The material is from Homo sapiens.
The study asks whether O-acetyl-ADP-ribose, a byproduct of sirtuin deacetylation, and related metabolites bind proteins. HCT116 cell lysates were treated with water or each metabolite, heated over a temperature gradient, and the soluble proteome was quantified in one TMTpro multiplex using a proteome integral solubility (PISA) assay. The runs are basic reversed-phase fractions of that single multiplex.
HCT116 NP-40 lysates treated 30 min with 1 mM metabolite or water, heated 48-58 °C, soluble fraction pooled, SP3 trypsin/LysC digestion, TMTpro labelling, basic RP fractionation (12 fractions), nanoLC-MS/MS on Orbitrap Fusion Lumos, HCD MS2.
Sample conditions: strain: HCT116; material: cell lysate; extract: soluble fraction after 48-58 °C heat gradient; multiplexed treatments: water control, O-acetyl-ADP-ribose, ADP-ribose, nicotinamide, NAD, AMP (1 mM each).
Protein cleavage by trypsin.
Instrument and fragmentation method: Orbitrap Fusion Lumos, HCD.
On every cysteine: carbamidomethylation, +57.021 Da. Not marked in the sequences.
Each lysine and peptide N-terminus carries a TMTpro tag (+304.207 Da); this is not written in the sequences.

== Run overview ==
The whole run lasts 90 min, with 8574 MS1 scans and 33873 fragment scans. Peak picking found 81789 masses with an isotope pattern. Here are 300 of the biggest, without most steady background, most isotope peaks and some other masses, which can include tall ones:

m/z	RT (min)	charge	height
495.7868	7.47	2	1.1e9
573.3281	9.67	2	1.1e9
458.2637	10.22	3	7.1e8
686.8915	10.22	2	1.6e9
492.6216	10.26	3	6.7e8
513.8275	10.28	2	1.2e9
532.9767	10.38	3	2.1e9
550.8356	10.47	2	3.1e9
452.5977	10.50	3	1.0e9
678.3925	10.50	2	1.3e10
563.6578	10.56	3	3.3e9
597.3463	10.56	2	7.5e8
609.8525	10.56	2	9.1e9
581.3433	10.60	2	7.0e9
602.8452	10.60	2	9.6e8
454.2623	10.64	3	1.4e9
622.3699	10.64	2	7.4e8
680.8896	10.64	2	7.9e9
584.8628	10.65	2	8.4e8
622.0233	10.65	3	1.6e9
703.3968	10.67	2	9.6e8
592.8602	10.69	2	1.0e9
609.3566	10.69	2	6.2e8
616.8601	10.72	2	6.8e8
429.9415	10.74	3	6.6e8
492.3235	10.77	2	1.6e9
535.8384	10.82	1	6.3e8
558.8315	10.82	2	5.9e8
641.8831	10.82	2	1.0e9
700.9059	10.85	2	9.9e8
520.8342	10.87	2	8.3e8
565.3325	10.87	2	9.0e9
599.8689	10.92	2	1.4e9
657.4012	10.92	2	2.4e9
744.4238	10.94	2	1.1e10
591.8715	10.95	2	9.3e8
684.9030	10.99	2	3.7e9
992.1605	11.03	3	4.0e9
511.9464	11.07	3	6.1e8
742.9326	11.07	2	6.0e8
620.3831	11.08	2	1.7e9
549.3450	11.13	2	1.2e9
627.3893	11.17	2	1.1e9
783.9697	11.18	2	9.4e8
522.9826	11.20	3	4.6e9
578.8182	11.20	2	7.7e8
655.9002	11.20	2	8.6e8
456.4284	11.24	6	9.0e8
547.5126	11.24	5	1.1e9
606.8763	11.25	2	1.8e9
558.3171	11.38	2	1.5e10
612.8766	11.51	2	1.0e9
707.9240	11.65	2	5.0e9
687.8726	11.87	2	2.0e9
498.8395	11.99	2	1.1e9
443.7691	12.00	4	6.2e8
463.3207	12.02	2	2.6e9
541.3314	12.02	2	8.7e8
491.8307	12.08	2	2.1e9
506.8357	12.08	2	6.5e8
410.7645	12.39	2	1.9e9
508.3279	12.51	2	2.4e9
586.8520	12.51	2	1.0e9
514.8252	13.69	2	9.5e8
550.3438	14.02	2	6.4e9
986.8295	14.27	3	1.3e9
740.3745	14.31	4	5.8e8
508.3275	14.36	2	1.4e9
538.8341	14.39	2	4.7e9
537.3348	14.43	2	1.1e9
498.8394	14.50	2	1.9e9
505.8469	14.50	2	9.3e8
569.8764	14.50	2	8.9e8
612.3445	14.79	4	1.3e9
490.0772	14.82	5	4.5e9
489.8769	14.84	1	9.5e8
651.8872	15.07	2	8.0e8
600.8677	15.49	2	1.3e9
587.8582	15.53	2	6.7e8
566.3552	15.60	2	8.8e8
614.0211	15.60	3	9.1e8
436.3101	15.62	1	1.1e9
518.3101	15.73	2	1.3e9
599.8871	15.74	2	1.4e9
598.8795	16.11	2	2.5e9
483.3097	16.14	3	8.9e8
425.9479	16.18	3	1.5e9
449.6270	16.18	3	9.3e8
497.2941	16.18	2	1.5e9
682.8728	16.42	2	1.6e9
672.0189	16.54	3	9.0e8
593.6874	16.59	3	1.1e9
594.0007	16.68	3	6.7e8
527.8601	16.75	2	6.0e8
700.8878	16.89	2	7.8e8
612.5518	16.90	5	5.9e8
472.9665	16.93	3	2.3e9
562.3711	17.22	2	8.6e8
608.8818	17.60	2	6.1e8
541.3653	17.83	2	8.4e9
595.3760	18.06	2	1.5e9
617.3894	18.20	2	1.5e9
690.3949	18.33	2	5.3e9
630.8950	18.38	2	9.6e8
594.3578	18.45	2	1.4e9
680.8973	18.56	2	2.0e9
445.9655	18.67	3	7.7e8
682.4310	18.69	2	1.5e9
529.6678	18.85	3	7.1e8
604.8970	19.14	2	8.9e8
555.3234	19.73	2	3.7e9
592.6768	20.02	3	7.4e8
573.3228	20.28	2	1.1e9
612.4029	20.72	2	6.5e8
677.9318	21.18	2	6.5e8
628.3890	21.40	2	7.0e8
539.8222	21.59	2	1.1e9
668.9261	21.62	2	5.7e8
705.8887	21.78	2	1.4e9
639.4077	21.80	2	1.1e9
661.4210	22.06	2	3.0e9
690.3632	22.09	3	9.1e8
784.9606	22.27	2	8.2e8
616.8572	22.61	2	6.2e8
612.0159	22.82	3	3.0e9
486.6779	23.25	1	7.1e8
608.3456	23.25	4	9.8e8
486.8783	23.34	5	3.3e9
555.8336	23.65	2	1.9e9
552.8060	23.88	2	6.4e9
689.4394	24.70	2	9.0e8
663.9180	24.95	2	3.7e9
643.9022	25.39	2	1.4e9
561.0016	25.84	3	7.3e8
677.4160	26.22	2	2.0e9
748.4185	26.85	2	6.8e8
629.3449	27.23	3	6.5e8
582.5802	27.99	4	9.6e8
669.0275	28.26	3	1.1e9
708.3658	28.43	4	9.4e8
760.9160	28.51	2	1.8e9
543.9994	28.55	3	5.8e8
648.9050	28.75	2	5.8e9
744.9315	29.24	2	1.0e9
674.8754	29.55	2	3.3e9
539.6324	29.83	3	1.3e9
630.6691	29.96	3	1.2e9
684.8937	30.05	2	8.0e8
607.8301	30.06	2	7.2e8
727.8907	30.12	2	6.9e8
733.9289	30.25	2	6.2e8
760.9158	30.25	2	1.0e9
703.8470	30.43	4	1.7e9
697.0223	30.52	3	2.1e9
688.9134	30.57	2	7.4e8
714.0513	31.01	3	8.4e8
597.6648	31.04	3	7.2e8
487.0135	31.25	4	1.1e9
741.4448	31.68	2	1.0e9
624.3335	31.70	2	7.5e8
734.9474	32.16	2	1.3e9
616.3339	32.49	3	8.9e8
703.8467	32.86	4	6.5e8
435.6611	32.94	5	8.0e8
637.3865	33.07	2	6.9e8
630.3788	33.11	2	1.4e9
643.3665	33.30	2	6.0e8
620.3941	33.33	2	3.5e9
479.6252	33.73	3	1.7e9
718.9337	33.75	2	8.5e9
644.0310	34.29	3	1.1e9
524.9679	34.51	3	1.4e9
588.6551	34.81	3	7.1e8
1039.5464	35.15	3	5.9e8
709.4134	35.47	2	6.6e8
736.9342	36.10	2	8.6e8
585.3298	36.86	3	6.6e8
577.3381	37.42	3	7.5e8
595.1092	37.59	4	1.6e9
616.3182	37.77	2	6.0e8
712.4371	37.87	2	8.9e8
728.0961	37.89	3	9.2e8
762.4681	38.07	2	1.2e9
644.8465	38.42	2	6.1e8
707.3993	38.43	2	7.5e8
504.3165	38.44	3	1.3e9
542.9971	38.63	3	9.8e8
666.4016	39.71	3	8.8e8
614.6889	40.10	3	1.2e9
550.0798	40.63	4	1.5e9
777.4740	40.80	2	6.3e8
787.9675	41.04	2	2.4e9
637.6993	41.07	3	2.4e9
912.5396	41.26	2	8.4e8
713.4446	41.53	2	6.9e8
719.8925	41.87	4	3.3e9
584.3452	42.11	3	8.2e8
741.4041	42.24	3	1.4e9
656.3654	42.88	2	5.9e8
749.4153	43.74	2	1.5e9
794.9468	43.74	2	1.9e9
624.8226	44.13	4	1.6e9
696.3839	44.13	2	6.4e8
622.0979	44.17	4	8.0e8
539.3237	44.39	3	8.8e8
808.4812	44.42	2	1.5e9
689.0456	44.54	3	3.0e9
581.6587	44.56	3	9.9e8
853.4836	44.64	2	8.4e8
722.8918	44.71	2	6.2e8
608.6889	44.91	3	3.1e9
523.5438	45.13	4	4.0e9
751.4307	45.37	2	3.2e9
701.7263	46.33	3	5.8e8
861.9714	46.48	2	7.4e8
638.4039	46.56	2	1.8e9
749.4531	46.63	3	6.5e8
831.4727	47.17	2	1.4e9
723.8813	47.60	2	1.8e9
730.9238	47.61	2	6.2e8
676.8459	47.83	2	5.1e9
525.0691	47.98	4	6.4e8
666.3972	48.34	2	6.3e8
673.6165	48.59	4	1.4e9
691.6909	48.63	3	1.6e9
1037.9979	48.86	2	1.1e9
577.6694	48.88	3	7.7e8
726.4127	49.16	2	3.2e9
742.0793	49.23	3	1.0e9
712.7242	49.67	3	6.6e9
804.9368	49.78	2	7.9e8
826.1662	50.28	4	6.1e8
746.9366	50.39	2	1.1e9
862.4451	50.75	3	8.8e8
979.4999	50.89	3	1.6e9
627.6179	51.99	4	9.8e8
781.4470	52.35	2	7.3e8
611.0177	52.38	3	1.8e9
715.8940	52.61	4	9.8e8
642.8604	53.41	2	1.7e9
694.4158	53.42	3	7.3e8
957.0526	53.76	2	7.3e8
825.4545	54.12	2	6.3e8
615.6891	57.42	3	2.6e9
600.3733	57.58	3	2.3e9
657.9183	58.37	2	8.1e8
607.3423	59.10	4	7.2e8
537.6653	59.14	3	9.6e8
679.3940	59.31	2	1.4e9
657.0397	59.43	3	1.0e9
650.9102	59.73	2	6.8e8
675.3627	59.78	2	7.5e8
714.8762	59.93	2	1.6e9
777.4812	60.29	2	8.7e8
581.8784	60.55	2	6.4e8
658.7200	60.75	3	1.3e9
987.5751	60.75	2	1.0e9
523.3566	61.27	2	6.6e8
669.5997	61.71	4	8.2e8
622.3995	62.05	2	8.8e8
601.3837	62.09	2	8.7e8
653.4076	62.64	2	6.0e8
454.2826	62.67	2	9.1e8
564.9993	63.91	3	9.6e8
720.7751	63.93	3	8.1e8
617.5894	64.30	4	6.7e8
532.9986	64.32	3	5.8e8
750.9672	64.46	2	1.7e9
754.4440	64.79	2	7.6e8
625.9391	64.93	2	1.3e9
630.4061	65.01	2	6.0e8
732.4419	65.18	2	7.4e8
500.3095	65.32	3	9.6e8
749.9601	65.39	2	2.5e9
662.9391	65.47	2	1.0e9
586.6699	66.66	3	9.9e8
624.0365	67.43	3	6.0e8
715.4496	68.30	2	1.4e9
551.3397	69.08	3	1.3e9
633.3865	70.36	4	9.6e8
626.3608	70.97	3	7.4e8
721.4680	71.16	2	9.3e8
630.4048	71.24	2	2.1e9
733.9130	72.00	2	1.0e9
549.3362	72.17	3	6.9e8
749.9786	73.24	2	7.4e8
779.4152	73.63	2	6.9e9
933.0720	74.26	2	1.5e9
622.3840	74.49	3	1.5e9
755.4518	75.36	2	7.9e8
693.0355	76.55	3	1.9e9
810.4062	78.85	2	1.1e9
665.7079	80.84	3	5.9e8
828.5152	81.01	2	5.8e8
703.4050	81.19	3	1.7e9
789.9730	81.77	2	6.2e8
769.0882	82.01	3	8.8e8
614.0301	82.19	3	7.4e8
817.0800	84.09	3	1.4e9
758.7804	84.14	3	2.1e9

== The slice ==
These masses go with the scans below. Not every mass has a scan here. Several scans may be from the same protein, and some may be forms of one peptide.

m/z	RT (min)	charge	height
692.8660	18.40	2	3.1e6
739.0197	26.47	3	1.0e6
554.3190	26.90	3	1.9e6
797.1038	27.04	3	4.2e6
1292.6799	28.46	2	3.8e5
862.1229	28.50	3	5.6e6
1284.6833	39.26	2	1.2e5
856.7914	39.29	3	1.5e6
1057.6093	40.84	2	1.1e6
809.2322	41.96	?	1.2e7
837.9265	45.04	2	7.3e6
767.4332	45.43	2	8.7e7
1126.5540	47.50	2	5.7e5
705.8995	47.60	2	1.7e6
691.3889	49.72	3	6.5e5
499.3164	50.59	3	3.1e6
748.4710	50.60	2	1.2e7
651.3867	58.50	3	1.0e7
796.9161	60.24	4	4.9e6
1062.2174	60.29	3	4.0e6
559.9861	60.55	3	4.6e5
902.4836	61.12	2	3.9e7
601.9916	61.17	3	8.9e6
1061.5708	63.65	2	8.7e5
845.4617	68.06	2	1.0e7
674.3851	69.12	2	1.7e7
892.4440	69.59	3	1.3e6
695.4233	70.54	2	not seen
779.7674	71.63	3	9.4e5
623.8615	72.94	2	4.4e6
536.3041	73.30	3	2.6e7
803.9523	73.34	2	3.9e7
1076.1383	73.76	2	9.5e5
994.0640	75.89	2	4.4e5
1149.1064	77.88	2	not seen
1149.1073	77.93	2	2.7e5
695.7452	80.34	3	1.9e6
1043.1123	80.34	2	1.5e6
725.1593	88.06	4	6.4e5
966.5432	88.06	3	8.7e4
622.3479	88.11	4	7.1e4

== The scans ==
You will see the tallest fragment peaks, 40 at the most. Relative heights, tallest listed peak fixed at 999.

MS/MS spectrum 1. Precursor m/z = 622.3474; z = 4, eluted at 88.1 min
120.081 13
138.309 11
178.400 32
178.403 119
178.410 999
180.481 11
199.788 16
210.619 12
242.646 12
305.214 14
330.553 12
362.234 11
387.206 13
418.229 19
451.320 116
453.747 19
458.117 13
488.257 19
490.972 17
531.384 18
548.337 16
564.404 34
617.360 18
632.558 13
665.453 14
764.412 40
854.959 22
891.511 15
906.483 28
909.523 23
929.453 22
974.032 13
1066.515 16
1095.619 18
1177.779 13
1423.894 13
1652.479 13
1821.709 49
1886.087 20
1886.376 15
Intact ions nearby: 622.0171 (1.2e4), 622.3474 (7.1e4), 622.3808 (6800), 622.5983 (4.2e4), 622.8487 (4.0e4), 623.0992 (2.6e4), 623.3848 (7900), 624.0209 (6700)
Best match: TAASEAACLIVSVDETIK (99%)
Protein: T-complex protein 1 subunit eta (CCT7, Q99832)
Explained peaks:
  451.320 y1
  764.412 b5
  564.404 y2
  906.483 b7
  909.523 y5
  617.360 b4-H2O
  1095.619 y7
  548.337 b3
  1066.515 b8
  891.511 y5-H2O
  665.453 y3
  305.214 cleaved tag

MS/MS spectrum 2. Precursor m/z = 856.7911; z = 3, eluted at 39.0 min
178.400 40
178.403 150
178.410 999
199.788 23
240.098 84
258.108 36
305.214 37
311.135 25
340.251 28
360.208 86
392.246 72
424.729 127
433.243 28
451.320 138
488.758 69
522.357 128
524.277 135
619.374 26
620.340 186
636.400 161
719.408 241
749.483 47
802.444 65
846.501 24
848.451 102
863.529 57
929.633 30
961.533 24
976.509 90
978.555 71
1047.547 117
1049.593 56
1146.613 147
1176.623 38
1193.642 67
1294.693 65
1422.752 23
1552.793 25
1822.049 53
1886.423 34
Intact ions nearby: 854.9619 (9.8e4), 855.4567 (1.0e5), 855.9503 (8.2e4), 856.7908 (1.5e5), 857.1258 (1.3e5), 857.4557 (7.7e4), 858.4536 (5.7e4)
Best match: SPMVEQAVQTGSADNLNAK (99%)
Protein: Protein LSM14 homolog B (LSM14B, Q9BX40)
Explained peaks:
  719.408 b4
  620.340 b3
  636.400 y3
  1146.613 b8
  451.320 y1
  522.357 y2
  1047.547 b7
  848.451 b5
  976.509 b6
  240.098 int. EQ-H2O
  392.246 b1
  978.555 y6
  1193.642 y9
  1294.693 y10
  863.529 y5
  1049.593 y7
  749.483 y4
  1176.623 y9-NH3
  305.214 cleaved tag
  258.108 int. EQ
  619.374 y3-NH3
  846.501 y5-NH3
  961.533 y6-NH3
  1422.752 y11

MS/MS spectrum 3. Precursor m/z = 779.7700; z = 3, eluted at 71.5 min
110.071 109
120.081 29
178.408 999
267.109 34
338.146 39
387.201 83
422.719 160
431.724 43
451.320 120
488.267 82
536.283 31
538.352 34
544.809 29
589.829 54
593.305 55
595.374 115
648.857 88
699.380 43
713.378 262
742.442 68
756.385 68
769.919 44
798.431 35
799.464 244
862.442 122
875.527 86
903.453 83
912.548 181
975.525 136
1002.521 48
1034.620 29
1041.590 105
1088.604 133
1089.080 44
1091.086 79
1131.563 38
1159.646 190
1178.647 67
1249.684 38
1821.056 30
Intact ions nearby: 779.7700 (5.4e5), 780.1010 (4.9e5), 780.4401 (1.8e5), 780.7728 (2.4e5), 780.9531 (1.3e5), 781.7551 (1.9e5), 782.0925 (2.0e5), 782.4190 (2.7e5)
Best match: CAGPTALLAHEIGFGSK (99%)
Protein: Parkinson disease protein 7 (PARK7, Q99497)
Explained peaks:
  713.378 b11(2+)
  799.464 y5
  1159.646 b9
  912.548 y6
  975.525 b7
  1088.604 b8
  862.442 b6
  451.320 y1
  595.374 y3
  110.071 immonium H
  1041.590 y7
  648.857 b10(2+)
  742.442 y4
  1178.647 y8
  593.305 b3
  589.829 y8(2+)
  769.919 b12(2+)
  338.146 int. AHE
  1249.684 y9
  798.431 b13(2+)
  538.352 y2
  267.109 int. HE
  536.283 b2
  120.081 immonium F

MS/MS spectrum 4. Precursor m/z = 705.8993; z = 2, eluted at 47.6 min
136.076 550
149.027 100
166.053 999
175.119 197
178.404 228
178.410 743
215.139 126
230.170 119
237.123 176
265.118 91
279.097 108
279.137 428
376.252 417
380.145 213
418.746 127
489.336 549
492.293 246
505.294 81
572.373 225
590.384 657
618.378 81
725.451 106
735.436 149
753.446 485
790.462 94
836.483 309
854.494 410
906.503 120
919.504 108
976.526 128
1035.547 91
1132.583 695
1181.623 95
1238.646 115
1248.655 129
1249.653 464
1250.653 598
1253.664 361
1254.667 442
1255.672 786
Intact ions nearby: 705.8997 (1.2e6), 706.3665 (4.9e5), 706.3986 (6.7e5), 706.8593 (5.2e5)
Best match: AEITAEGFLR (99%)
Protein: Acyl-CoA dehydrogenase family member 10 (ACAD10, Q6JQN1)
Explained peaks:
  590.384 a3
  376.252 b1
  492.293 y4
  175.119 y1
  976.526 b7
  906.503 y8
  919.504 b6
  790.462 b5
  1035.547 y9
  505.294 b2
  618.378 b3

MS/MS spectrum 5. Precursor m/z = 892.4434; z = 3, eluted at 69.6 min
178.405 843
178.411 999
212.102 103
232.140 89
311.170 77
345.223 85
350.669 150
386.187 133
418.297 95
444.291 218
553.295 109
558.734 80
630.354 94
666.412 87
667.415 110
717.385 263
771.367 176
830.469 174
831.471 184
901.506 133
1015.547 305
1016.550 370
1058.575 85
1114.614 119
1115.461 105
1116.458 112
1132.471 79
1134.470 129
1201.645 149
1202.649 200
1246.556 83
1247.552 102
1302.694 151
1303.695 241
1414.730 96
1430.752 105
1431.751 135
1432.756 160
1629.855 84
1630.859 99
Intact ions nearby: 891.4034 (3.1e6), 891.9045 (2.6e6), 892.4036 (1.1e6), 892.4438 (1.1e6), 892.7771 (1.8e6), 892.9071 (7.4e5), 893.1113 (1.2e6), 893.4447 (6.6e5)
Best match: TM(ox)M(ox)ACGGSIQTSVNALSADVLGR (99%)
Protein: T-complex protein 1 subunit eta (CCT7, Q99832)
Explained peaks:
  1016.550 y10+i
  1015.547 y10
  717.385 y7
  1303.695 y13+i
  444.291 y4
  1202.649 y12+i
  831.471 y8+i
  771.367 b4
  830.469 y8
  1432.756 y14+2i
  1302.694 y13
  1201.645 y12
  1431.751 y14+i
  901.506 y9
  1114.614 y11
  553.295 b2
  1430.752 y14
  1630.859 y16
  630.354 y6
  232.140 y2
  345.223 y3
  1132.471 b8

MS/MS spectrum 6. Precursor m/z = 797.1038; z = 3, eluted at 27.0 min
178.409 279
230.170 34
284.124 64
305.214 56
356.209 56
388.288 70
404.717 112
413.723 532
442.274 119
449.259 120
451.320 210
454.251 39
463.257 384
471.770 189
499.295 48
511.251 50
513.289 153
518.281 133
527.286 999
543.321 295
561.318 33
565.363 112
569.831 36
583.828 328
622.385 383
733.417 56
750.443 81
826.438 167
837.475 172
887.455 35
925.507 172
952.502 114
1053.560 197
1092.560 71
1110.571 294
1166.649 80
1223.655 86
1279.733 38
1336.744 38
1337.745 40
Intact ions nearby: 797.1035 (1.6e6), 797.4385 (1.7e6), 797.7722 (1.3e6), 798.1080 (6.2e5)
Best match: HTPADVQLIGTDSQGNK (99%)
Protein: Tyrosine-protein kinase ABL2 (ABL2, P42684)
Explained peaks:
  527.286 b7(2+)
  413.723 b5(2+)
  463.257 b6(2+)
  622.385 y3
  583.828 b8(2+)
  543.321 b2
  1110.571 y8
  451.320 y1
  1053.560 b7
  837.475 y5
  925.507 b6
  826.438 b5
  518.281 b7-H2O(2+)
  442.274 b1
  952.502 y6
  404.717 b5-H2O(2+)
  565.363 y2
  1223.655 y9
  750.443 y4
  1166.649 b8
  1092.560 y8-H2O
  284.124 int. PAD
  356.209 b4(2+)
  733.417 y4-NH3
  305.214 cleaved tag
  511.251 int. PADVQ
  1337.745 b10+i
  454.251 b6-H2O(2+)
  1279.733 b9
  1336.744 b10

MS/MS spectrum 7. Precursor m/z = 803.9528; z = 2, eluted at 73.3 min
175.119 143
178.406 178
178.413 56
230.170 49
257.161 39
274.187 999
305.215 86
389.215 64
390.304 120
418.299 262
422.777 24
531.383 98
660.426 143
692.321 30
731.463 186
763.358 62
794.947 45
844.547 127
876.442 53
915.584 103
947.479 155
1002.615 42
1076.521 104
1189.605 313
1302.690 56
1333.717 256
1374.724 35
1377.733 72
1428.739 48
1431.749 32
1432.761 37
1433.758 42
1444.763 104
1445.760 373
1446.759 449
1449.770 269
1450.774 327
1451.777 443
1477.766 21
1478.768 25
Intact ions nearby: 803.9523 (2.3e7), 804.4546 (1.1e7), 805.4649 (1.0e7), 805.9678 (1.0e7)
Best match: ILEALASSEDVR (99%)
Protein: Leucyl-cystinyl aminopeptidase (LNPEP, Q9UIQ6)
Explained peaks:
  274.187 y2
  1189.605 y11
  418.299 b1
  1333.717 b10
  731.463 b4
  947.479 y9
  175.119 y1
  660.426 b3
  844.547 b5
  390.304 a1
  1076.521 y10
  915.584 b6
  531.383 b2
  305.215 cleaved tag
  389.215 y3
  763.358 y7
  876.442 y8
  794.947 parent-H2O(2+)
  1002.615 b7
  257.161 y2-NH3
  692.321 y6

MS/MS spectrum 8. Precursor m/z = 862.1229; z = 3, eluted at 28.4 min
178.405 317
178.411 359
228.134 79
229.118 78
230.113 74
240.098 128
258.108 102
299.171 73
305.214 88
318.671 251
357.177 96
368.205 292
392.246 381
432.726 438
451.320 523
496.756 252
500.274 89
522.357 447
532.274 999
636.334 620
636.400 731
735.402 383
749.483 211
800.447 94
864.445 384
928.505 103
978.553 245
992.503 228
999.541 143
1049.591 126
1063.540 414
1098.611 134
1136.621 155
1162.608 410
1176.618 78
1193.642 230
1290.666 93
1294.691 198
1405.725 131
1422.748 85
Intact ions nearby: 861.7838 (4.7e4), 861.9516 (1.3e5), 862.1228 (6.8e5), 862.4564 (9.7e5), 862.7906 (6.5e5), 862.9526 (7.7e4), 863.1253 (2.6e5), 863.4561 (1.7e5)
Against scan 2, this peptide measures about 16.00 Da heavier. The peaks in common include scan 2's y2, y3, y4, y6, y7, y9, y10 and y11. Moved by the same mass: that scan's b3 to 636.334, b4 to 735.402, b5 to 864.445, b6 to 992.503, b7 to 1063.540.
Best match: SPM(ox)VEQAVQTGSADNLNAK (99%)
Protein: Protein LSM14 homolog B (LSM14B, Q9BX40)
Explained peaks:
  636.400 y3
  636.334 b3
  451.320 y1
  522.357 y2
  1063.540 b7
  1162.608 b8
  864.445 b5
  735.402 b4
  392.246 b1
  978.553 y6
  1193.642 y9
  992.503 b6
  749.483 y4
  1294.691 y10
  1136.621 y8
  999.541 b7-CH4SO
  1098.611 b8-CH4SO
  1405.725 y11-NH3
  240.098 int. EQ-H2O
  1049.591 y7
  928.505 b6-CH4SO
  258.108 int. EQ
  357.177 int. VEQ
  800.447 b5-CH4SO
  1290.666 b9
  305.214 cleaved tag
  1422.748 y11
  228.134 int. VQ
  229.118 int. VE
  1176.618 y9-NH3
  230.113 int. QT
  299.171 int. QAV

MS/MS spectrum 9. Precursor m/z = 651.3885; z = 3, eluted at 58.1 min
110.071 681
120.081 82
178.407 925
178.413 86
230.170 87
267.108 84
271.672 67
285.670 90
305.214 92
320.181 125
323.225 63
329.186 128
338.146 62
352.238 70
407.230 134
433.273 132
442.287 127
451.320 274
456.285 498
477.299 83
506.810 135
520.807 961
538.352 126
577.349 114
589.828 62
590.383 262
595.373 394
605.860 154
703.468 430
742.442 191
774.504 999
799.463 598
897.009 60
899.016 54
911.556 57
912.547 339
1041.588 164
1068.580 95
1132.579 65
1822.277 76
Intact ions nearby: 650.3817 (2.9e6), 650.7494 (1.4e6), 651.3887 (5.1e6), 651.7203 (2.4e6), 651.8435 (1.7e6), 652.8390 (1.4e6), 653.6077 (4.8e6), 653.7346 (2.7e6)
Relative to scan 3, this peptide measures about 385.14 Da lighter. The peaks in common include that scan's y1, y2, y3, y4, y5, y6, y7 and y8(2+). Moved by the same mass, divided by the ion's charge: scan 3's b6 to 477.299 (b2 here), b7 to 590.383 (b3 here), b8 to 703.468 (b4 here), b9 to 774.504 (b5 here), b10(2+) to 456.285 (b6(2+) here).
Best match: TALLAHEIGFGSK (99%)
Protein: Parkinson disease protein 7 (PARK7, Q99497)
Explained peaks:
  774.504 b5
  520.807 b7(2+)
  110.071 immonium H
  799.463 y5
  456.285 b6(2+)
  703.468 b4
  595.373 y3
  912.547 y6
  451.320 y1
  590.383 b3
  742.442 y4
  1041.588 y7
  605.860 b9(2+)
  538.352 y2
  577.349 b8(2+)
  305.214 cleaved tag
  267.108 int. HE
  477.299 b2
  120.081 immonium F
  338.146 int. AHE
  589.828 y8(2+)
  911.556 b6

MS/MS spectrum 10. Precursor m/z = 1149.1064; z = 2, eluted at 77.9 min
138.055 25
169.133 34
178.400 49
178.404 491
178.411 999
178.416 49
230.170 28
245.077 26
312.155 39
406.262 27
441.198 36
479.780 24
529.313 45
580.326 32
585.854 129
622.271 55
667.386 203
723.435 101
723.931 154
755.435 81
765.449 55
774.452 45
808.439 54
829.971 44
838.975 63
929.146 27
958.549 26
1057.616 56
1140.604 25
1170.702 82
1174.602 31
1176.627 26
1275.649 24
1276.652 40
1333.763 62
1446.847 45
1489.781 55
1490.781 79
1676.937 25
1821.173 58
Best match: TSSLDTITGPYLTGQWPR (90%)
Protein: Glucocorticoid-induced transcript 1 protein (GLCCI1, Q86VQ1)
Explained peaks:
  1490.781 y13+i
  1489.781 y13
  808.439 b5
  580.326 b3
  1174.602 y10
  406.262 b1
  1140.604 parent-NH3(2+)
  1275.649 y11

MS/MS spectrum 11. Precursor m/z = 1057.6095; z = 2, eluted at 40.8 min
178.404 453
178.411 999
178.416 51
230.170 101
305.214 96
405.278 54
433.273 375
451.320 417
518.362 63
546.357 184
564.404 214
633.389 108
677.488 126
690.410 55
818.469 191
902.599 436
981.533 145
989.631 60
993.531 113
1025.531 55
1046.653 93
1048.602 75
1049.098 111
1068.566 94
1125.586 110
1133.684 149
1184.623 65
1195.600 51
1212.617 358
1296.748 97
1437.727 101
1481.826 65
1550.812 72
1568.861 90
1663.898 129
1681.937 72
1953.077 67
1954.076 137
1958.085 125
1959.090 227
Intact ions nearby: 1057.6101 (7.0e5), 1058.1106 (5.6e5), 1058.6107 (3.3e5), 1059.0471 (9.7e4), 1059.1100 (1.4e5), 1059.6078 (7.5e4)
Best match: QISGQYSGSPQLLK (99%)
Protein: Dedicator of cytokinesis protein 7 (DOCK7, Q96N67)
Explained peaks:
  902.599 y5
  451.320 y1
  433.273 b1
  1212.617 b9
  564.404 y2
  818.469 b5
  546.357 b2
  1133.684 y8
  981.533 b6
  1663.898 b13
  677.488 y3
  1049.098 parent-NH3(2+)
  1125.586 b8
  633.389 b3
  1437.727 b11
  1296.748 y9
  305.214 cleaved tag
  1068.566 b7
  1046.653 y7
  1568.861 y12
  1048.602 parent-H2O(2+)
  1550.812 b12
  1681.937 y13
  1184.623 a9
  1481.826 y11
  518.362 a2
  989.631 y6
  690.410 b4
  405.278 a1
  1195.600 b9-NH3

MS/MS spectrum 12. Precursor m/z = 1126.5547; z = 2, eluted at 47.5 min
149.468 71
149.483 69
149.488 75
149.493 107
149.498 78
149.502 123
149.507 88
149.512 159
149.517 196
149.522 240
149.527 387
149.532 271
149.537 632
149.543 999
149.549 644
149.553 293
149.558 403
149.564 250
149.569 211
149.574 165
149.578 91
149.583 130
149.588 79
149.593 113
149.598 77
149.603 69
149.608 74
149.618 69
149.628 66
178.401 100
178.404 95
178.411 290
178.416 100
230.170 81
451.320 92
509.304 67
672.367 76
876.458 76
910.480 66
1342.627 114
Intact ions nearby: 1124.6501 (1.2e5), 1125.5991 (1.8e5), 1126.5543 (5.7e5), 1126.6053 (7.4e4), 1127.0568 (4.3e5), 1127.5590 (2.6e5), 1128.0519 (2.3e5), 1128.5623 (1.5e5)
Best match: GFYGFSYTDESNEK (75%)
Protein: Leucyl-cystinyl aminopeptidase (LNPEP, Q9UIQ6), if the peptide is right
Explained peaks:
  1342.627 b9
  451.320 y1
  672.367 b3
  876.458 b5
  509.304 b2
  910.480 y5

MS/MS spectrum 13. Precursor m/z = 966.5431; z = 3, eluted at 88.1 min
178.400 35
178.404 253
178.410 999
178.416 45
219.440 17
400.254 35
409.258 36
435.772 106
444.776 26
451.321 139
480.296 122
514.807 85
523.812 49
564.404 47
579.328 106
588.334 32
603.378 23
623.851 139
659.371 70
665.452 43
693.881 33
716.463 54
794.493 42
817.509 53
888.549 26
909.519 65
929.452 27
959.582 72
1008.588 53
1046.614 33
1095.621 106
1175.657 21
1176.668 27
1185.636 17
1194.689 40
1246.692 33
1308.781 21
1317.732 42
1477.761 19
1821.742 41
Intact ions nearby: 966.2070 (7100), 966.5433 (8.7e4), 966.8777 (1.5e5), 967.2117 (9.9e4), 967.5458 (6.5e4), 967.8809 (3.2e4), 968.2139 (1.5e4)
Relative to scan 1, the neutral mass is about 411.25 Da heavier. The peaks in common include that scan's y1, y2, y3, y5 and y7. Moved by the same mass: that scan's b3 to 959.582 (b7 here), b5 to 1175.657 (b9 here), b7 to 1317.732 (b11 here), b8 to 1477.761 (b12 here).
Best match: INALTAASEAACLIVSVDETIK (99%)
Protein: T-complex protein 1 subunit eta (CCT7, Q99832)
Explained peaks:
  451.321 y1
  1095.621 y7
  959.582 b7
  909.519 y5
  716.463 b4
  817.509 b5
  1008.588 y6
  564.404 y2
  665.452 y3
  794.493 y4
  1317.732 b11
  1194.689 y8
  1046.614 b8
  1246.692 b10
  1176.668 y8-H2O
  888.549 b6
  603.378 b3
  1175.657 b9
  1477.761 b12

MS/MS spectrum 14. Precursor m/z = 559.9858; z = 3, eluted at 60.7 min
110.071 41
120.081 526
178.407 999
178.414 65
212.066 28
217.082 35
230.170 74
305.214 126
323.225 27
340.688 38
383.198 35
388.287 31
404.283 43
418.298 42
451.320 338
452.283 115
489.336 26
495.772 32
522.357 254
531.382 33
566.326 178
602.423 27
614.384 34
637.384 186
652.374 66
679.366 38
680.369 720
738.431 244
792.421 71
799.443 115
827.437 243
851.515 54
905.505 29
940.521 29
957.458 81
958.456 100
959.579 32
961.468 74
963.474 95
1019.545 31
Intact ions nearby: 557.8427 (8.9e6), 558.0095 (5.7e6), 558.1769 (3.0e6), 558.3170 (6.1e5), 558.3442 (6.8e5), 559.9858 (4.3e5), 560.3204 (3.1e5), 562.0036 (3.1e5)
Best match: FNNFLTDAK (99%)
Protein: Serrate RNA effector molecule homolog (SRRT, Q9BXP5)
Explained peaks:
  680.369 b3
  120.081 immonium F
  451.320 y1
  522.357 y2
  738.431 y4
  827.437 b4
  637.384 y3
  566.326 b2
  305.214 cleaved tag
  452.283 b1
  799.443 a4
  652.374 a3
  851.515 y5
  217.082 int. TD
  940.521 b5

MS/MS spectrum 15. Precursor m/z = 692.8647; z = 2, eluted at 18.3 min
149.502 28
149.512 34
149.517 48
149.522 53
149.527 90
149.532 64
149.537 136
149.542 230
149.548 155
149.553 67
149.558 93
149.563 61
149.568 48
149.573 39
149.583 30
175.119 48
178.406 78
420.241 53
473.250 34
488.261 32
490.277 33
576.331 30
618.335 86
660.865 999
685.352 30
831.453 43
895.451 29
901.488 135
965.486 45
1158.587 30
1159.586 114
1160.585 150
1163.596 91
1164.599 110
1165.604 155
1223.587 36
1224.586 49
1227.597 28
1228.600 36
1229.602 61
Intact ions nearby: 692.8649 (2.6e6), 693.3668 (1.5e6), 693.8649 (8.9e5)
Best match: DGVTM(ox)APAFR (90%)
Protein: Fibronectin type III and SPRY domain-containing protein 1 (FSD1, Q9BTV5)
Explained peaks:
  660.865 parent-CH4SO(2+)
  901.488 y9-CH4SO
  420.241 b1
  175.119 y1
  965.486 y9
  831.453 b6-CH4SO
  473.250 y4-NH3
  490.277 y4
  576.331 b3
  895.451 b6

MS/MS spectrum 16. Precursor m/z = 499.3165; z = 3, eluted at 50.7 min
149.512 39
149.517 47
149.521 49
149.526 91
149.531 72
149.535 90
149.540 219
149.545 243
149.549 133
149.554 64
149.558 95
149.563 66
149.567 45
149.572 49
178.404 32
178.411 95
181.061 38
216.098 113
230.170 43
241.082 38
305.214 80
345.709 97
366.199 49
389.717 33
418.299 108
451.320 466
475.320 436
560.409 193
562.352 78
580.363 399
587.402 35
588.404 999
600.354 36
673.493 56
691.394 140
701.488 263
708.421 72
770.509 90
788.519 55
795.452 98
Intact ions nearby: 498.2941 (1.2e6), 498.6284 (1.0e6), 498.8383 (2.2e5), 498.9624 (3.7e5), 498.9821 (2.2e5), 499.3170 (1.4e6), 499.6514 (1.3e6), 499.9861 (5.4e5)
Best match: LGLLSQEK (99%)
Protein: Bcl-2-like protein 13 (BCL2L13, Q9BXK5)
Explained peaks:
  588.404 b3
  451.320 y1
  475.320 b2
  580.363 y2
  701.488 b4
  560.409 a3
  691.394 y3-NH3
  216.098 int. SQ
  418.299 b1
  795.452 y4
  345.709 y3-H2O(2+)
  770.509 b5-H2O
  305.214 cleaved tag
  562.352 y2-H2O
  708.421 y3
  673.493 a4
  788.519 b5
  389.717 y4-NH3(2+)

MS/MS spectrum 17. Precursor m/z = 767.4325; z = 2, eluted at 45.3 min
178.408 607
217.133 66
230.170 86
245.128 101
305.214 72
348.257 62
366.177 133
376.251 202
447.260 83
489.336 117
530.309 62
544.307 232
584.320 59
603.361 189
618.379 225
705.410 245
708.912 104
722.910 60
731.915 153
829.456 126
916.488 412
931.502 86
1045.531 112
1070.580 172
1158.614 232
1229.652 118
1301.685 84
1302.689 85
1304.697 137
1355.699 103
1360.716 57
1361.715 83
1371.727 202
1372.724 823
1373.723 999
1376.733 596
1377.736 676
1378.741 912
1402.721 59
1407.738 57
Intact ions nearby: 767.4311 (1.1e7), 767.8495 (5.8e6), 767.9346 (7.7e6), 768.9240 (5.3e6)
Best match: ALESPERPFLA (99%)
Protein: Phosphoglycerate kinase 1 (PGK1, P00558)
Explained peaks:
  916.488 y8
  705.410 b4
  1158.614 y10
  544.307 b7(2+)
  618.379 b3
  376.251 b1
  603.361 y5
  1070.580 b7-NH3
  829.456 y7
  489.336 b2
  1045.531 y9
  931.502 b6
  447.260 y4
  305.214 cleaved tag
  348.257 a1
  722.910 b10(2+)
  584.320 b8-NH3(2+)

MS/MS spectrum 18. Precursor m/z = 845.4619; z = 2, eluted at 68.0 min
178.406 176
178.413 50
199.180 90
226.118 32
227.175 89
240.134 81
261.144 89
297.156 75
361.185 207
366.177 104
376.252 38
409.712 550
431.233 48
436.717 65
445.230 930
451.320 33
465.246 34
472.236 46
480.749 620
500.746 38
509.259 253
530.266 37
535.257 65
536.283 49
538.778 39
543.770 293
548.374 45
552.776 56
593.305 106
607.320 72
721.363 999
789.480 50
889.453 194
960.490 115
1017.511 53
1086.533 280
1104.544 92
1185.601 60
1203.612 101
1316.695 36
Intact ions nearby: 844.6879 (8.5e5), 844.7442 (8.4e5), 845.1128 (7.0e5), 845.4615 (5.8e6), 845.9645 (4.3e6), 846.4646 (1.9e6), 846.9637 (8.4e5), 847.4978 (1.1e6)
Best match: ACANPAAGSVILLE (99%)
Protein: Phosphoglycerate kinase 1 (PGK1, P00558)
Explained peaks:
  721.363 b4
  1086.533 b9-H2O
  889.453 b6
  960.490 b7
  1203.612 b10
  1104.544 b9
  261.144 y2
  240.134 int. PAA
  297.156 int. PAAG
  607.320 b3
  1185.601 b10-H2O
  1017.511 b8
  536.283 b2
  376.252 b1
  1316.695 b11

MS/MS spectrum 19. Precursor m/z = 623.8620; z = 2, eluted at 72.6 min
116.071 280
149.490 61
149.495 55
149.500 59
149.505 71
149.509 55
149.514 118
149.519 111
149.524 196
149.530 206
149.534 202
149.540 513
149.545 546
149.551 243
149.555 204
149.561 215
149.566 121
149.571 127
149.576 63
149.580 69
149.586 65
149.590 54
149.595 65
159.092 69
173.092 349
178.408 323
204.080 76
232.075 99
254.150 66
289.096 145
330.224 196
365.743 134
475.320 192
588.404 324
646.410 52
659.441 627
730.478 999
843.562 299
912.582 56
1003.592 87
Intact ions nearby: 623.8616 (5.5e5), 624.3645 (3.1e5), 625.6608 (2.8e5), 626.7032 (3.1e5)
Best match: GLIAAICAGP (99%)
Protein: Parkinson disease protein 7 (PARK7, Q99497)
Explained peaks:
  730.478 b5
  659.441 b4
  173.092 y2
  588.404 b3
  843.562 b6
  116.071 y1
  475.320 b2
  289.096 int. CAG
  232.075 int. CA
  1003.592 b7
  204.080 int. CA-CO

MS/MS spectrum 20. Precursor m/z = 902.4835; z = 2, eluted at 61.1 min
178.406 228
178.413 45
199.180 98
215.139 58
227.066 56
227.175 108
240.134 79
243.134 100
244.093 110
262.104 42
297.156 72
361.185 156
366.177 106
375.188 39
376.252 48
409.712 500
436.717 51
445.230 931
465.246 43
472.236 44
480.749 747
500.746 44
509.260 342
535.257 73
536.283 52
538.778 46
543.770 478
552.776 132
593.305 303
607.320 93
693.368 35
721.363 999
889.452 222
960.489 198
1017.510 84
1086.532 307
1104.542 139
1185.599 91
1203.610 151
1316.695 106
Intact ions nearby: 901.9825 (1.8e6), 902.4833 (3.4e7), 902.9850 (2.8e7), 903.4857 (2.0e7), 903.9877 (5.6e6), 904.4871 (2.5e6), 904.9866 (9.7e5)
Compared with scan 18, this peptide measures about 114.04 Da heavier. Shared peaks include scan 18's b3, b4, b6, b7, b8, b9, b10 and b11. Moved by the same mass: that scan's y2 to 375.188 (y3 here).
Best match: ACANPAAGSVILLEN (99%)
Protein: Phosphoglycerate kinase 1 (PGK1, P00558)
Explained peaks:
  721.363 b4
  1086.532 b9-H2O
  889.452 b6
  960.489 b7
  1203.610 b10
  1104.542 b9
  244.093 y2-H2O
  1316.695 b11
  607.320 b3
  1185.599 b10-H2O
  1017.510 b8
  240.134 int. PAA
  297.156 int. PAAG
  536.283 b2
  376.252 b1
  262.104 y2
  375.188 y3
  693.368 a4

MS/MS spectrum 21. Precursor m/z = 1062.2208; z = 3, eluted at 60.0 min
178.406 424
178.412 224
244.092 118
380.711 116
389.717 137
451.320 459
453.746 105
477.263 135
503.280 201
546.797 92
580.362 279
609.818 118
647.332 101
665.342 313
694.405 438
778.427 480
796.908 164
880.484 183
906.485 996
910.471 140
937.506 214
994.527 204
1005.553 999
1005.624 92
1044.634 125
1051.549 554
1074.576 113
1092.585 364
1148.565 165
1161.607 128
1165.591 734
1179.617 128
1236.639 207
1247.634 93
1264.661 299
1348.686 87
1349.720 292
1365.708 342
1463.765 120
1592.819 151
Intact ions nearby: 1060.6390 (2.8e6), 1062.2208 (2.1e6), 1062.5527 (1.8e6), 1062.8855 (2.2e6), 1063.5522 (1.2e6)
Best match: GDSTLQVSSGLNENLTVNGGGWNEK (99%)
Protein: Protein LYRIC (MTDH, Q86UE4)
Explained peaks:
  1005.553 b7
  906.485 b6
  1165.591 y8
  1051.549 y7
  778.427 b5
  451.320 y1
  694.405 y3
  1092.585 b8
  1365.708 y10
  665.342 b4
  1264.661 y9
  1349.720 b11
  580.362 y2
  937.506 y5
  1236.639 b10
  994.527 y6
  880.484 y4
  1148.565 y8-NH3
  1592.819 b13
  477.263 b2
  1179.617 b9
  1161.607 b9-H2O
  1463.765 b12
  244.092 int. NE
  1074.576 b8-H2O
  647.332 b4-H2O
  1247.634 y9-NH3
  1348.686 y10-NH3

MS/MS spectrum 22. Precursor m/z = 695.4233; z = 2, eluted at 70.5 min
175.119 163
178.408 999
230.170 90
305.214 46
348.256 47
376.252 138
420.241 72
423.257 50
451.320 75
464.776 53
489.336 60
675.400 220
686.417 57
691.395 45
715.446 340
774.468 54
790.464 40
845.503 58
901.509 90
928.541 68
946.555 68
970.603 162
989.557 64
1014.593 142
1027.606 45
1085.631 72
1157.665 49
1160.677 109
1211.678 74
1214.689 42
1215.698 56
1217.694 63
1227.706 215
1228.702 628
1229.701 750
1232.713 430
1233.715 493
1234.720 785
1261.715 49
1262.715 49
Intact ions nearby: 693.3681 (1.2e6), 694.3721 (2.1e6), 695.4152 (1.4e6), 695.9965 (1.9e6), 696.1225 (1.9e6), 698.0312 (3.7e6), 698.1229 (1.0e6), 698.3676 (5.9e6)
Best match: ALADVATVLGR (99%)
Protein: Nicastrin (NCSTN, Q92542)
Explained peaks:
  715.446 y7
  675.400 b4
  175.119 y1
  1014.593 y10
  376.252 b1
  901.509 y9
  928.541 b7-H2O
  946.555 b7
  489.336 b2
  845.503 b6
  686.417 parent-H2O(2+)
  774.468 b5
  348.256 a1
  305.214 cleaved tag
  1027.606 b8-H2O

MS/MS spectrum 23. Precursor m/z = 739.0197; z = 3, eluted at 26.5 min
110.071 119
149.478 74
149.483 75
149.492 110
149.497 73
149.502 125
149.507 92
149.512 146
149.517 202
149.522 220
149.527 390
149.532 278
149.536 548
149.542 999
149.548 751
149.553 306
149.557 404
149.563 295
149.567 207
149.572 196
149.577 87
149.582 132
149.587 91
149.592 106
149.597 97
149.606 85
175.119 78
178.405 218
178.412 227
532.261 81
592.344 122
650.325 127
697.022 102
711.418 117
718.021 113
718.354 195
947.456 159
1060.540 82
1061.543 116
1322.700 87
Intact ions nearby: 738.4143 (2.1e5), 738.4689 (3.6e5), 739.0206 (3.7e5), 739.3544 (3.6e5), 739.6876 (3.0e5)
Best match: VSDNM(ox)SHLM(ox)VDFAQER (60%)
Protein: Fibronectin type III and SPRY domain-containing protein 1 (FSD1, Q9BTV5), if the peptide is right
Explained peaks:
  947.456 b14-H2O(2+)
  650.325 y5
  110.071 immonium H
  1060.540 y9-CH4SO
  175.119 y1

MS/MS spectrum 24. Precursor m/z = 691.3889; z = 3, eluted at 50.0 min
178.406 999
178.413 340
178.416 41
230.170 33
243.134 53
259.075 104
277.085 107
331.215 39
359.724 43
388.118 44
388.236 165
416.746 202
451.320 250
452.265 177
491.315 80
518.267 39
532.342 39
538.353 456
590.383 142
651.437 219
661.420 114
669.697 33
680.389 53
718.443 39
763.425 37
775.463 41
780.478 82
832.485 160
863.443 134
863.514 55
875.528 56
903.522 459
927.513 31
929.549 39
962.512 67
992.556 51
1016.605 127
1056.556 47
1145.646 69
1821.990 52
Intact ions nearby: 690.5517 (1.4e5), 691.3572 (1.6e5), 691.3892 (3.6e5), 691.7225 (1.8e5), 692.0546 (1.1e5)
Best match: SVVAGGGAIEM(ox)ELSK (99%)
Protein: T-complex protein 1 subunit eta (CCT7, Q99832)
Explained peaks:
  903.522 b8
  538.353 y2
  451.320 y1
  651.437 y3
  832.485 b7
  590.383 b3
  1016.605 b9
  661.420 b4
  277.085 int. EM(ox)
  259.075 int. EM(ox)-H2O
  780.478 y4
  491.315 b2
  1145.646 b10
  875.528 a8
  863.514 y5-CH4SO
  243.134 int. IE
  992.556 y6-CH4SO
  1056.556 y6
  775.463 b6
  718.443 b5
  927.513 y5

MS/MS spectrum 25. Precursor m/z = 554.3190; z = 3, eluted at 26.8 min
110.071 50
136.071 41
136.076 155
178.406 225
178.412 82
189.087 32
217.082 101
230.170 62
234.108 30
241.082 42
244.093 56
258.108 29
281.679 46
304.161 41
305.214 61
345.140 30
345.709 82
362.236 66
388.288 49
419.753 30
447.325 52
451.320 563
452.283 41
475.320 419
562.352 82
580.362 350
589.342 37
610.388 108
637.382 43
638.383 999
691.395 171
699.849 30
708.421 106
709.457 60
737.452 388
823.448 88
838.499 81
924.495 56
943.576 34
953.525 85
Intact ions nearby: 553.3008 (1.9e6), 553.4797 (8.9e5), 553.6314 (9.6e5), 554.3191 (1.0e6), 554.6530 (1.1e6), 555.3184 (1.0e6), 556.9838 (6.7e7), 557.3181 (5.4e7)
Best match: GLYVTDQEK (99%)
Protein: Calmodulin-regulated spectrin-associated protein 2 (CAMSAP2, Q08AD1)
Explained peaks:
  638.383 b3
  451.320 y1
  475.320 b2
  737.452 b4
  580.362 y2
  691.395 y3-NH3
  136.076 immonium Y
  610.388 a3
  708.421 y3
  217.082 int. TD
  823.448 y4
  953.525 b6
  345.709 y3-H2O(2+)
  562.352 y2-H2O
  838.499 b5
  362.236 b1
  305.214 cleaved tag
  709.457 a4
  924.495 y5
  244.093 int. DQ
  447.325 a2
  281.679 y2-H2O(2+)
  189.087 int. TD-CO
  345.140 int. TDQ
  258.108 int. QE

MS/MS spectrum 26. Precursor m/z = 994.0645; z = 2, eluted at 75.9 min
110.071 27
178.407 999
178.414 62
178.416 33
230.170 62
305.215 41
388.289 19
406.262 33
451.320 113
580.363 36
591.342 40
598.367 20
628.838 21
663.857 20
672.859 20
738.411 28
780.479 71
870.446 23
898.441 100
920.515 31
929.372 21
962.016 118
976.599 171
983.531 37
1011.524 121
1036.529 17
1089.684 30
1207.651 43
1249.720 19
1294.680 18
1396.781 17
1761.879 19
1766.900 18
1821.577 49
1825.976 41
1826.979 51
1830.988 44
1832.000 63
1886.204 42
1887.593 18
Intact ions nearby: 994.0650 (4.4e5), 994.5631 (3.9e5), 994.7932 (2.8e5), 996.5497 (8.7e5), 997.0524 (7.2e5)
Best match: TGQFCLPVSLEK (99%)
Protein: Dedicator of cytokinesis protein 7 (DOCK7, Q96N67)
Explained peaks:
  976.599 y6
  1011.524 b6
  451.320 y1
  898.441 b5
  780.479 y4
  1207.651 b8
  305.215 cleaved tag
  591.342 b3
  983.531 a6
  580.363 y2
  406.262 b1
  1089.684 y7
  738.411 b4
  870.446 a5
  1249.720 y8
  1294.680 b9
  1396.781 y9

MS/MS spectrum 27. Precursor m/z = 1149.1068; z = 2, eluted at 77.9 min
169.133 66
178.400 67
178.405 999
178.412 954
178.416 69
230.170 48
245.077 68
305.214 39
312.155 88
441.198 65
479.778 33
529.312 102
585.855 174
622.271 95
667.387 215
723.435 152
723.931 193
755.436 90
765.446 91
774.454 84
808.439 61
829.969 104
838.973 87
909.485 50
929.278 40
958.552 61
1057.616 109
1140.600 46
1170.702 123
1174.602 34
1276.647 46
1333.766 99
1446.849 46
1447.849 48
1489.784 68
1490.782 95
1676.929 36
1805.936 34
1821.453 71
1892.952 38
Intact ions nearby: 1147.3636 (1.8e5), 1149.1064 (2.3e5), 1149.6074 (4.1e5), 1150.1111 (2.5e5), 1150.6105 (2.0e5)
Same precursor as scan 10 and at about the same time. The peaks in common include scan 10's b5, y10 and y13.
Best match: TSSLDTITGPYLTGQWPR (60%)
Protein: Glucocorticoid-induced transcript 1 protein (GLCCI1, Q86VQ1), if the peptide is right
Explained peaks:
  1490.782 y13+i
  1489.784 y13
  808.439 b5
  909.485 b6
  1140.600 parent-NH3(2+)
  305.214 cleaved tag
  1174.602 y10

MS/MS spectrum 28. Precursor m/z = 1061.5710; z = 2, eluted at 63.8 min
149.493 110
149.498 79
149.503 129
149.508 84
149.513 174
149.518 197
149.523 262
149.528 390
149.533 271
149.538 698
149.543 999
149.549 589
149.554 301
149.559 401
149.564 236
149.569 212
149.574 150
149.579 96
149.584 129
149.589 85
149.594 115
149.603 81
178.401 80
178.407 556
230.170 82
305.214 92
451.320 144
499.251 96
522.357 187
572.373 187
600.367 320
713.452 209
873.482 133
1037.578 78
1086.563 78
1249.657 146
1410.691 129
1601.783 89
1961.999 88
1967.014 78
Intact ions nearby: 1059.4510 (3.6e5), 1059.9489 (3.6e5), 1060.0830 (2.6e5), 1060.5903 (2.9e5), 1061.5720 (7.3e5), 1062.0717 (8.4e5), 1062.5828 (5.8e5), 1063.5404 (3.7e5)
Best match: D(-h2o)VVICPDASLEDAK (40%)
Protein: Parkinson disease protein 7 (PARK7, Q99497), if the peptide is right
Explained peaks:
  600.367 b3
  713.452 b4
  522.357 y2
  572.373 a3
  1249.657 y9
  451.320 y1
  873.482 b5
  305.214 cleaved tag
  1037.578 y7

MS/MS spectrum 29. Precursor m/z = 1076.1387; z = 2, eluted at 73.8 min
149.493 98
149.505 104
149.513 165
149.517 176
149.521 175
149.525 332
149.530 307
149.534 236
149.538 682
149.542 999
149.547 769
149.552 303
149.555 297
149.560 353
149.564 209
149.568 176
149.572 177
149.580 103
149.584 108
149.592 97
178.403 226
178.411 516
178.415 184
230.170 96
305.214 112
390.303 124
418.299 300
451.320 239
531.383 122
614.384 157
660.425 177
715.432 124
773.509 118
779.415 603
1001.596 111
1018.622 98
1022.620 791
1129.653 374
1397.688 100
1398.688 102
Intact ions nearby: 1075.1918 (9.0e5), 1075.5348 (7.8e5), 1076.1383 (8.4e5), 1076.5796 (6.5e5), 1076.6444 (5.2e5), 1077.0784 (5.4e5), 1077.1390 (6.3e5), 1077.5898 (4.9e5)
Best match: IIELNGGQPPLTYK (99%)
Protein: Cryptochrome-1 (CRY1, Q16526)
Explained peaks:
  1022.620 y6
  1129.653 b8
  418.299 b1
  451.320 y1
  660.425 b3
  614.384 y2
  715.432 y3
  390.303 a1
  531.383 b2
  773.509 b4
  305.214 cleaved tag
  1001.596 b7

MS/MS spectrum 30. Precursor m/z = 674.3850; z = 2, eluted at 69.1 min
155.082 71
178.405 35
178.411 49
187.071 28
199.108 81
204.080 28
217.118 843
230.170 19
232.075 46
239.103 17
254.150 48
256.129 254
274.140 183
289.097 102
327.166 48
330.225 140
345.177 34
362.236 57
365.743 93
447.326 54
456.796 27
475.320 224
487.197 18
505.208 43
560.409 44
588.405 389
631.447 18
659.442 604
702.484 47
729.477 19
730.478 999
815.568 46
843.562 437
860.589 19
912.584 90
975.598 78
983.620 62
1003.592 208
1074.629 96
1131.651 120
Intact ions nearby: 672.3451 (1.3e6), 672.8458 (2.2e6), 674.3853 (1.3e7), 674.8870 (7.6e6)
Compared with scan 19, the neutral mass is about 101.05 Da heavier. Recurring here: that scan's b2, b3, b4, b5, b6 and b7. Moved by the same mass: that scan's y1 to 217.118 (y2 here), y2 to 274.140 (y3 here).
Best match: GLIAAICAGPT (99%)
Protein: Parkinson disease protein 7 (PARK7, Q99497)
Explained peaks:
  730.478 b5
  217.118 y2
  659.442 b4
  843.562 b6
  588.405 b3
  256.129 y3-H2O
  475.320 b2
  1003.592 b7
  274.140 y3
  1131.651 b9
  289.097 int. CAG
  1074.629 b8
  199.108 y2-H2O
  975.598 a7
  155.082 int. GP
  362.236 b1
  447.326 a2
  327.166 y4-H2O
  702.484 a5
  815.568 a6
  232.075 int. CA
  560.409 a3
  505.208 y5
  345.177 y4
  204.080 int. CA-CO
  631.447 a4
  487.197 y5-H2O

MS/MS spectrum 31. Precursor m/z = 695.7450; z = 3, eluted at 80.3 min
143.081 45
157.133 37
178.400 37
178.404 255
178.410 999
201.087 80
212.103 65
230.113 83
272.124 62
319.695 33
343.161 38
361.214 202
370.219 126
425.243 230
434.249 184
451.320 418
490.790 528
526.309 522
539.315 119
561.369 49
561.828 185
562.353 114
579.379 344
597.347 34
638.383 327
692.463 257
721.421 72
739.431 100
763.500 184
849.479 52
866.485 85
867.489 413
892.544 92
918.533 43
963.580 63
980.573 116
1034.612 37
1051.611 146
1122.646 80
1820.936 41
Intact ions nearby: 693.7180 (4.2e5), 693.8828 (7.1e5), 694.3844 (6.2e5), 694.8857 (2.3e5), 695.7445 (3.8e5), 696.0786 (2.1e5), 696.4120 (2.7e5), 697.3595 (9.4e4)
Best match: SFVTQLAAAEALQK (99%)
Protein: Nicastrin (NCSTN, Q92542)
Explained peaks:
  451.320 y1
  867.489 b5
  579.379 y2
  638.383 b3
  692.463 y3
  763.500 y4
  1051.611 b7
  539.315 b2
  980.573 b6
  562.353 y2-NH3
  739.431 b4
  892.544 y5
  230.113 int. TQ
  201.087 int. AE
  1122.646 b8
  721.421 b4-H2O
  212.103 int. TQ-H2O
  963.580 y6
  272.124 int. AAE
  849.479 b5-H2O
  561.369 y2-H2O
  143.081 int. AA
  343.161 int. AAAE
  1034.612 y7

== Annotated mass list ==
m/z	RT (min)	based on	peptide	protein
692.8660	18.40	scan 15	DGVTM(ox)APAFR	FSD1
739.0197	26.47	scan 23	VSDNM(ox)SHLM(ox)VDFAQER (uncertain)	FSD1, if the peptide is right
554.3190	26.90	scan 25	GLYVTDQEK	CAMSAP2
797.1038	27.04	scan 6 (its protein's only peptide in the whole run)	HTPADVQLIGTDSQGNK	ABL2 (rests on one peptide)
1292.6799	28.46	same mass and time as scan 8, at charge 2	SPM(ox)VEQAVQTGSADNLNAK	LSM14B
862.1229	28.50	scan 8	SPM(ox)VEQAVQTGSADNLNAK	LSM14B
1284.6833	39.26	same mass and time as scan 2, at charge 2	SPMVEQAVQTGSADNLNAK	LSM14B
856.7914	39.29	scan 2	SPMVEQAVQTGSADNLNAK	LSM14B
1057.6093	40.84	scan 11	QISGQYSGSPQLLK	DOCK7
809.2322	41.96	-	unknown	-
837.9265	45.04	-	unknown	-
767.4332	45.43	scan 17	ALESPERPFLA	PGK1
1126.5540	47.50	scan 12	GFYGFSYTDESNEK (uncertain)	LNPEP, if the peptide is right
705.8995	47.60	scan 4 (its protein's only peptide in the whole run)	AEITAEGFLR	ACAD10 (rests on one peptide)
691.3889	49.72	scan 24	SVVAGGGAIEM(ox)ELSK	CCT7
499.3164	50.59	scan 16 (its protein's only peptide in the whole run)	LGLLSQEK	BCL2L13 (rests on one peptide)
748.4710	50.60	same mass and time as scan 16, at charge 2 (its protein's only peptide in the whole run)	LGLLSQEK	BCL2L13 (rests on one peptide)
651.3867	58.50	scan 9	TALLAHEIGFGSK	PARK7
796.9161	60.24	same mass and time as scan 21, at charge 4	GDSTLQVSSGLNENLTVNGGGWNEK	MTDH
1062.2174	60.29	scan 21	GDSTLQVSSGLNENLTVNGGGWNEK	MTDH
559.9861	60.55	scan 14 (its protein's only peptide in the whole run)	FNNFLTDAK	SRRT (rests on one peptide)
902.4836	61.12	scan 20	ACANPAAGSVILLEN	PGK1
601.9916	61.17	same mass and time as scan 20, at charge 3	ACANPAAGSVILLEN	PGK1
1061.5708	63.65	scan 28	D(-h2o)VVICPDASLEDAK (only a guess)	PARK7, if the peptide is right
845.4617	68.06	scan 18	ACANPAAGSVILLE	PGK1
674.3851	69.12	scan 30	GLIAAICAGPT	PARK7
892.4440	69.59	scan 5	TM(ox)M(ox)ACGGSIQTSVNALSADVLGR	CCT7
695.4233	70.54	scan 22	ALADVATVLGR	NCSTN
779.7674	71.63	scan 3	CAGPTALLAHEIGFGSK	PARK7
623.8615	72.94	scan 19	GLIAAICAGP	PARK7
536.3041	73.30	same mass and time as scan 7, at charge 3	ILEALASSEDVR	LNPEP
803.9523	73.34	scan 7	ILEALASSEDVR	LNPEP
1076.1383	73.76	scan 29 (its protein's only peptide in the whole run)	IIELNGGQPPLTYK	CRY1 (rests on one peptide)
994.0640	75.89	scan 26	TGQFCLPVSLEK	DOCK7
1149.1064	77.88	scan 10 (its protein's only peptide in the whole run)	TSSLDTITGPYLTGQWPR	GLCCI1 (rests on one peptide)
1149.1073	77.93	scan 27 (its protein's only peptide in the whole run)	TSSLDTITGPYLTGQWPR (uncertain)	GLCCI1, if the peptide is right (rests on one peptide)
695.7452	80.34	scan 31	SFVTQLAAAEALQK	NCSTN
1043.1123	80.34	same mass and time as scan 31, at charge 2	SFVTQLAAAEALQK	NCSTN
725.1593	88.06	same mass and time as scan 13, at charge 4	INALTAASEAACLIVSVDETIK	CCT7
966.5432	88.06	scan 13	INALTAASEAACLIVSVDETIK	CCT7
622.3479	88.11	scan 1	TAASEAACLIVSVDETIK	CCT7

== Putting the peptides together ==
- Scans 1, 5, 13 and 24: 4 peptides of T-complex protein 1 subunit eta (CCT7, Q99832). These scans cover residues 322-344, 404-418 and 500-521 of its 543 residues.
- Scans 3, 9, 19 and 30: 4 peptides of Parkinson disease protein 7 (PARK7, Q99497). These scans cover residues 100-122 of its 189 residues. Scan 28 may belong here too.
- Scans 11 and 26: 2 peptides of Dedicator of cytokinesis protein 7 (DOCK7, Q96N67). These scans cover residues 22-35 and 682-693 of its 2140 residues.
- Scans 17, 18 and 20: 3 peptides of Phosphoglycerate kinase 1 (PGK1, P00558). These scans cover residues 107-121 and 200-210 of its 417 residues.
- Scans 22 and 31: 2 peptides of Nicastrin (NCSTN, Q92542). These scans cover residues 301-314 and 486-496 of its 709 residues.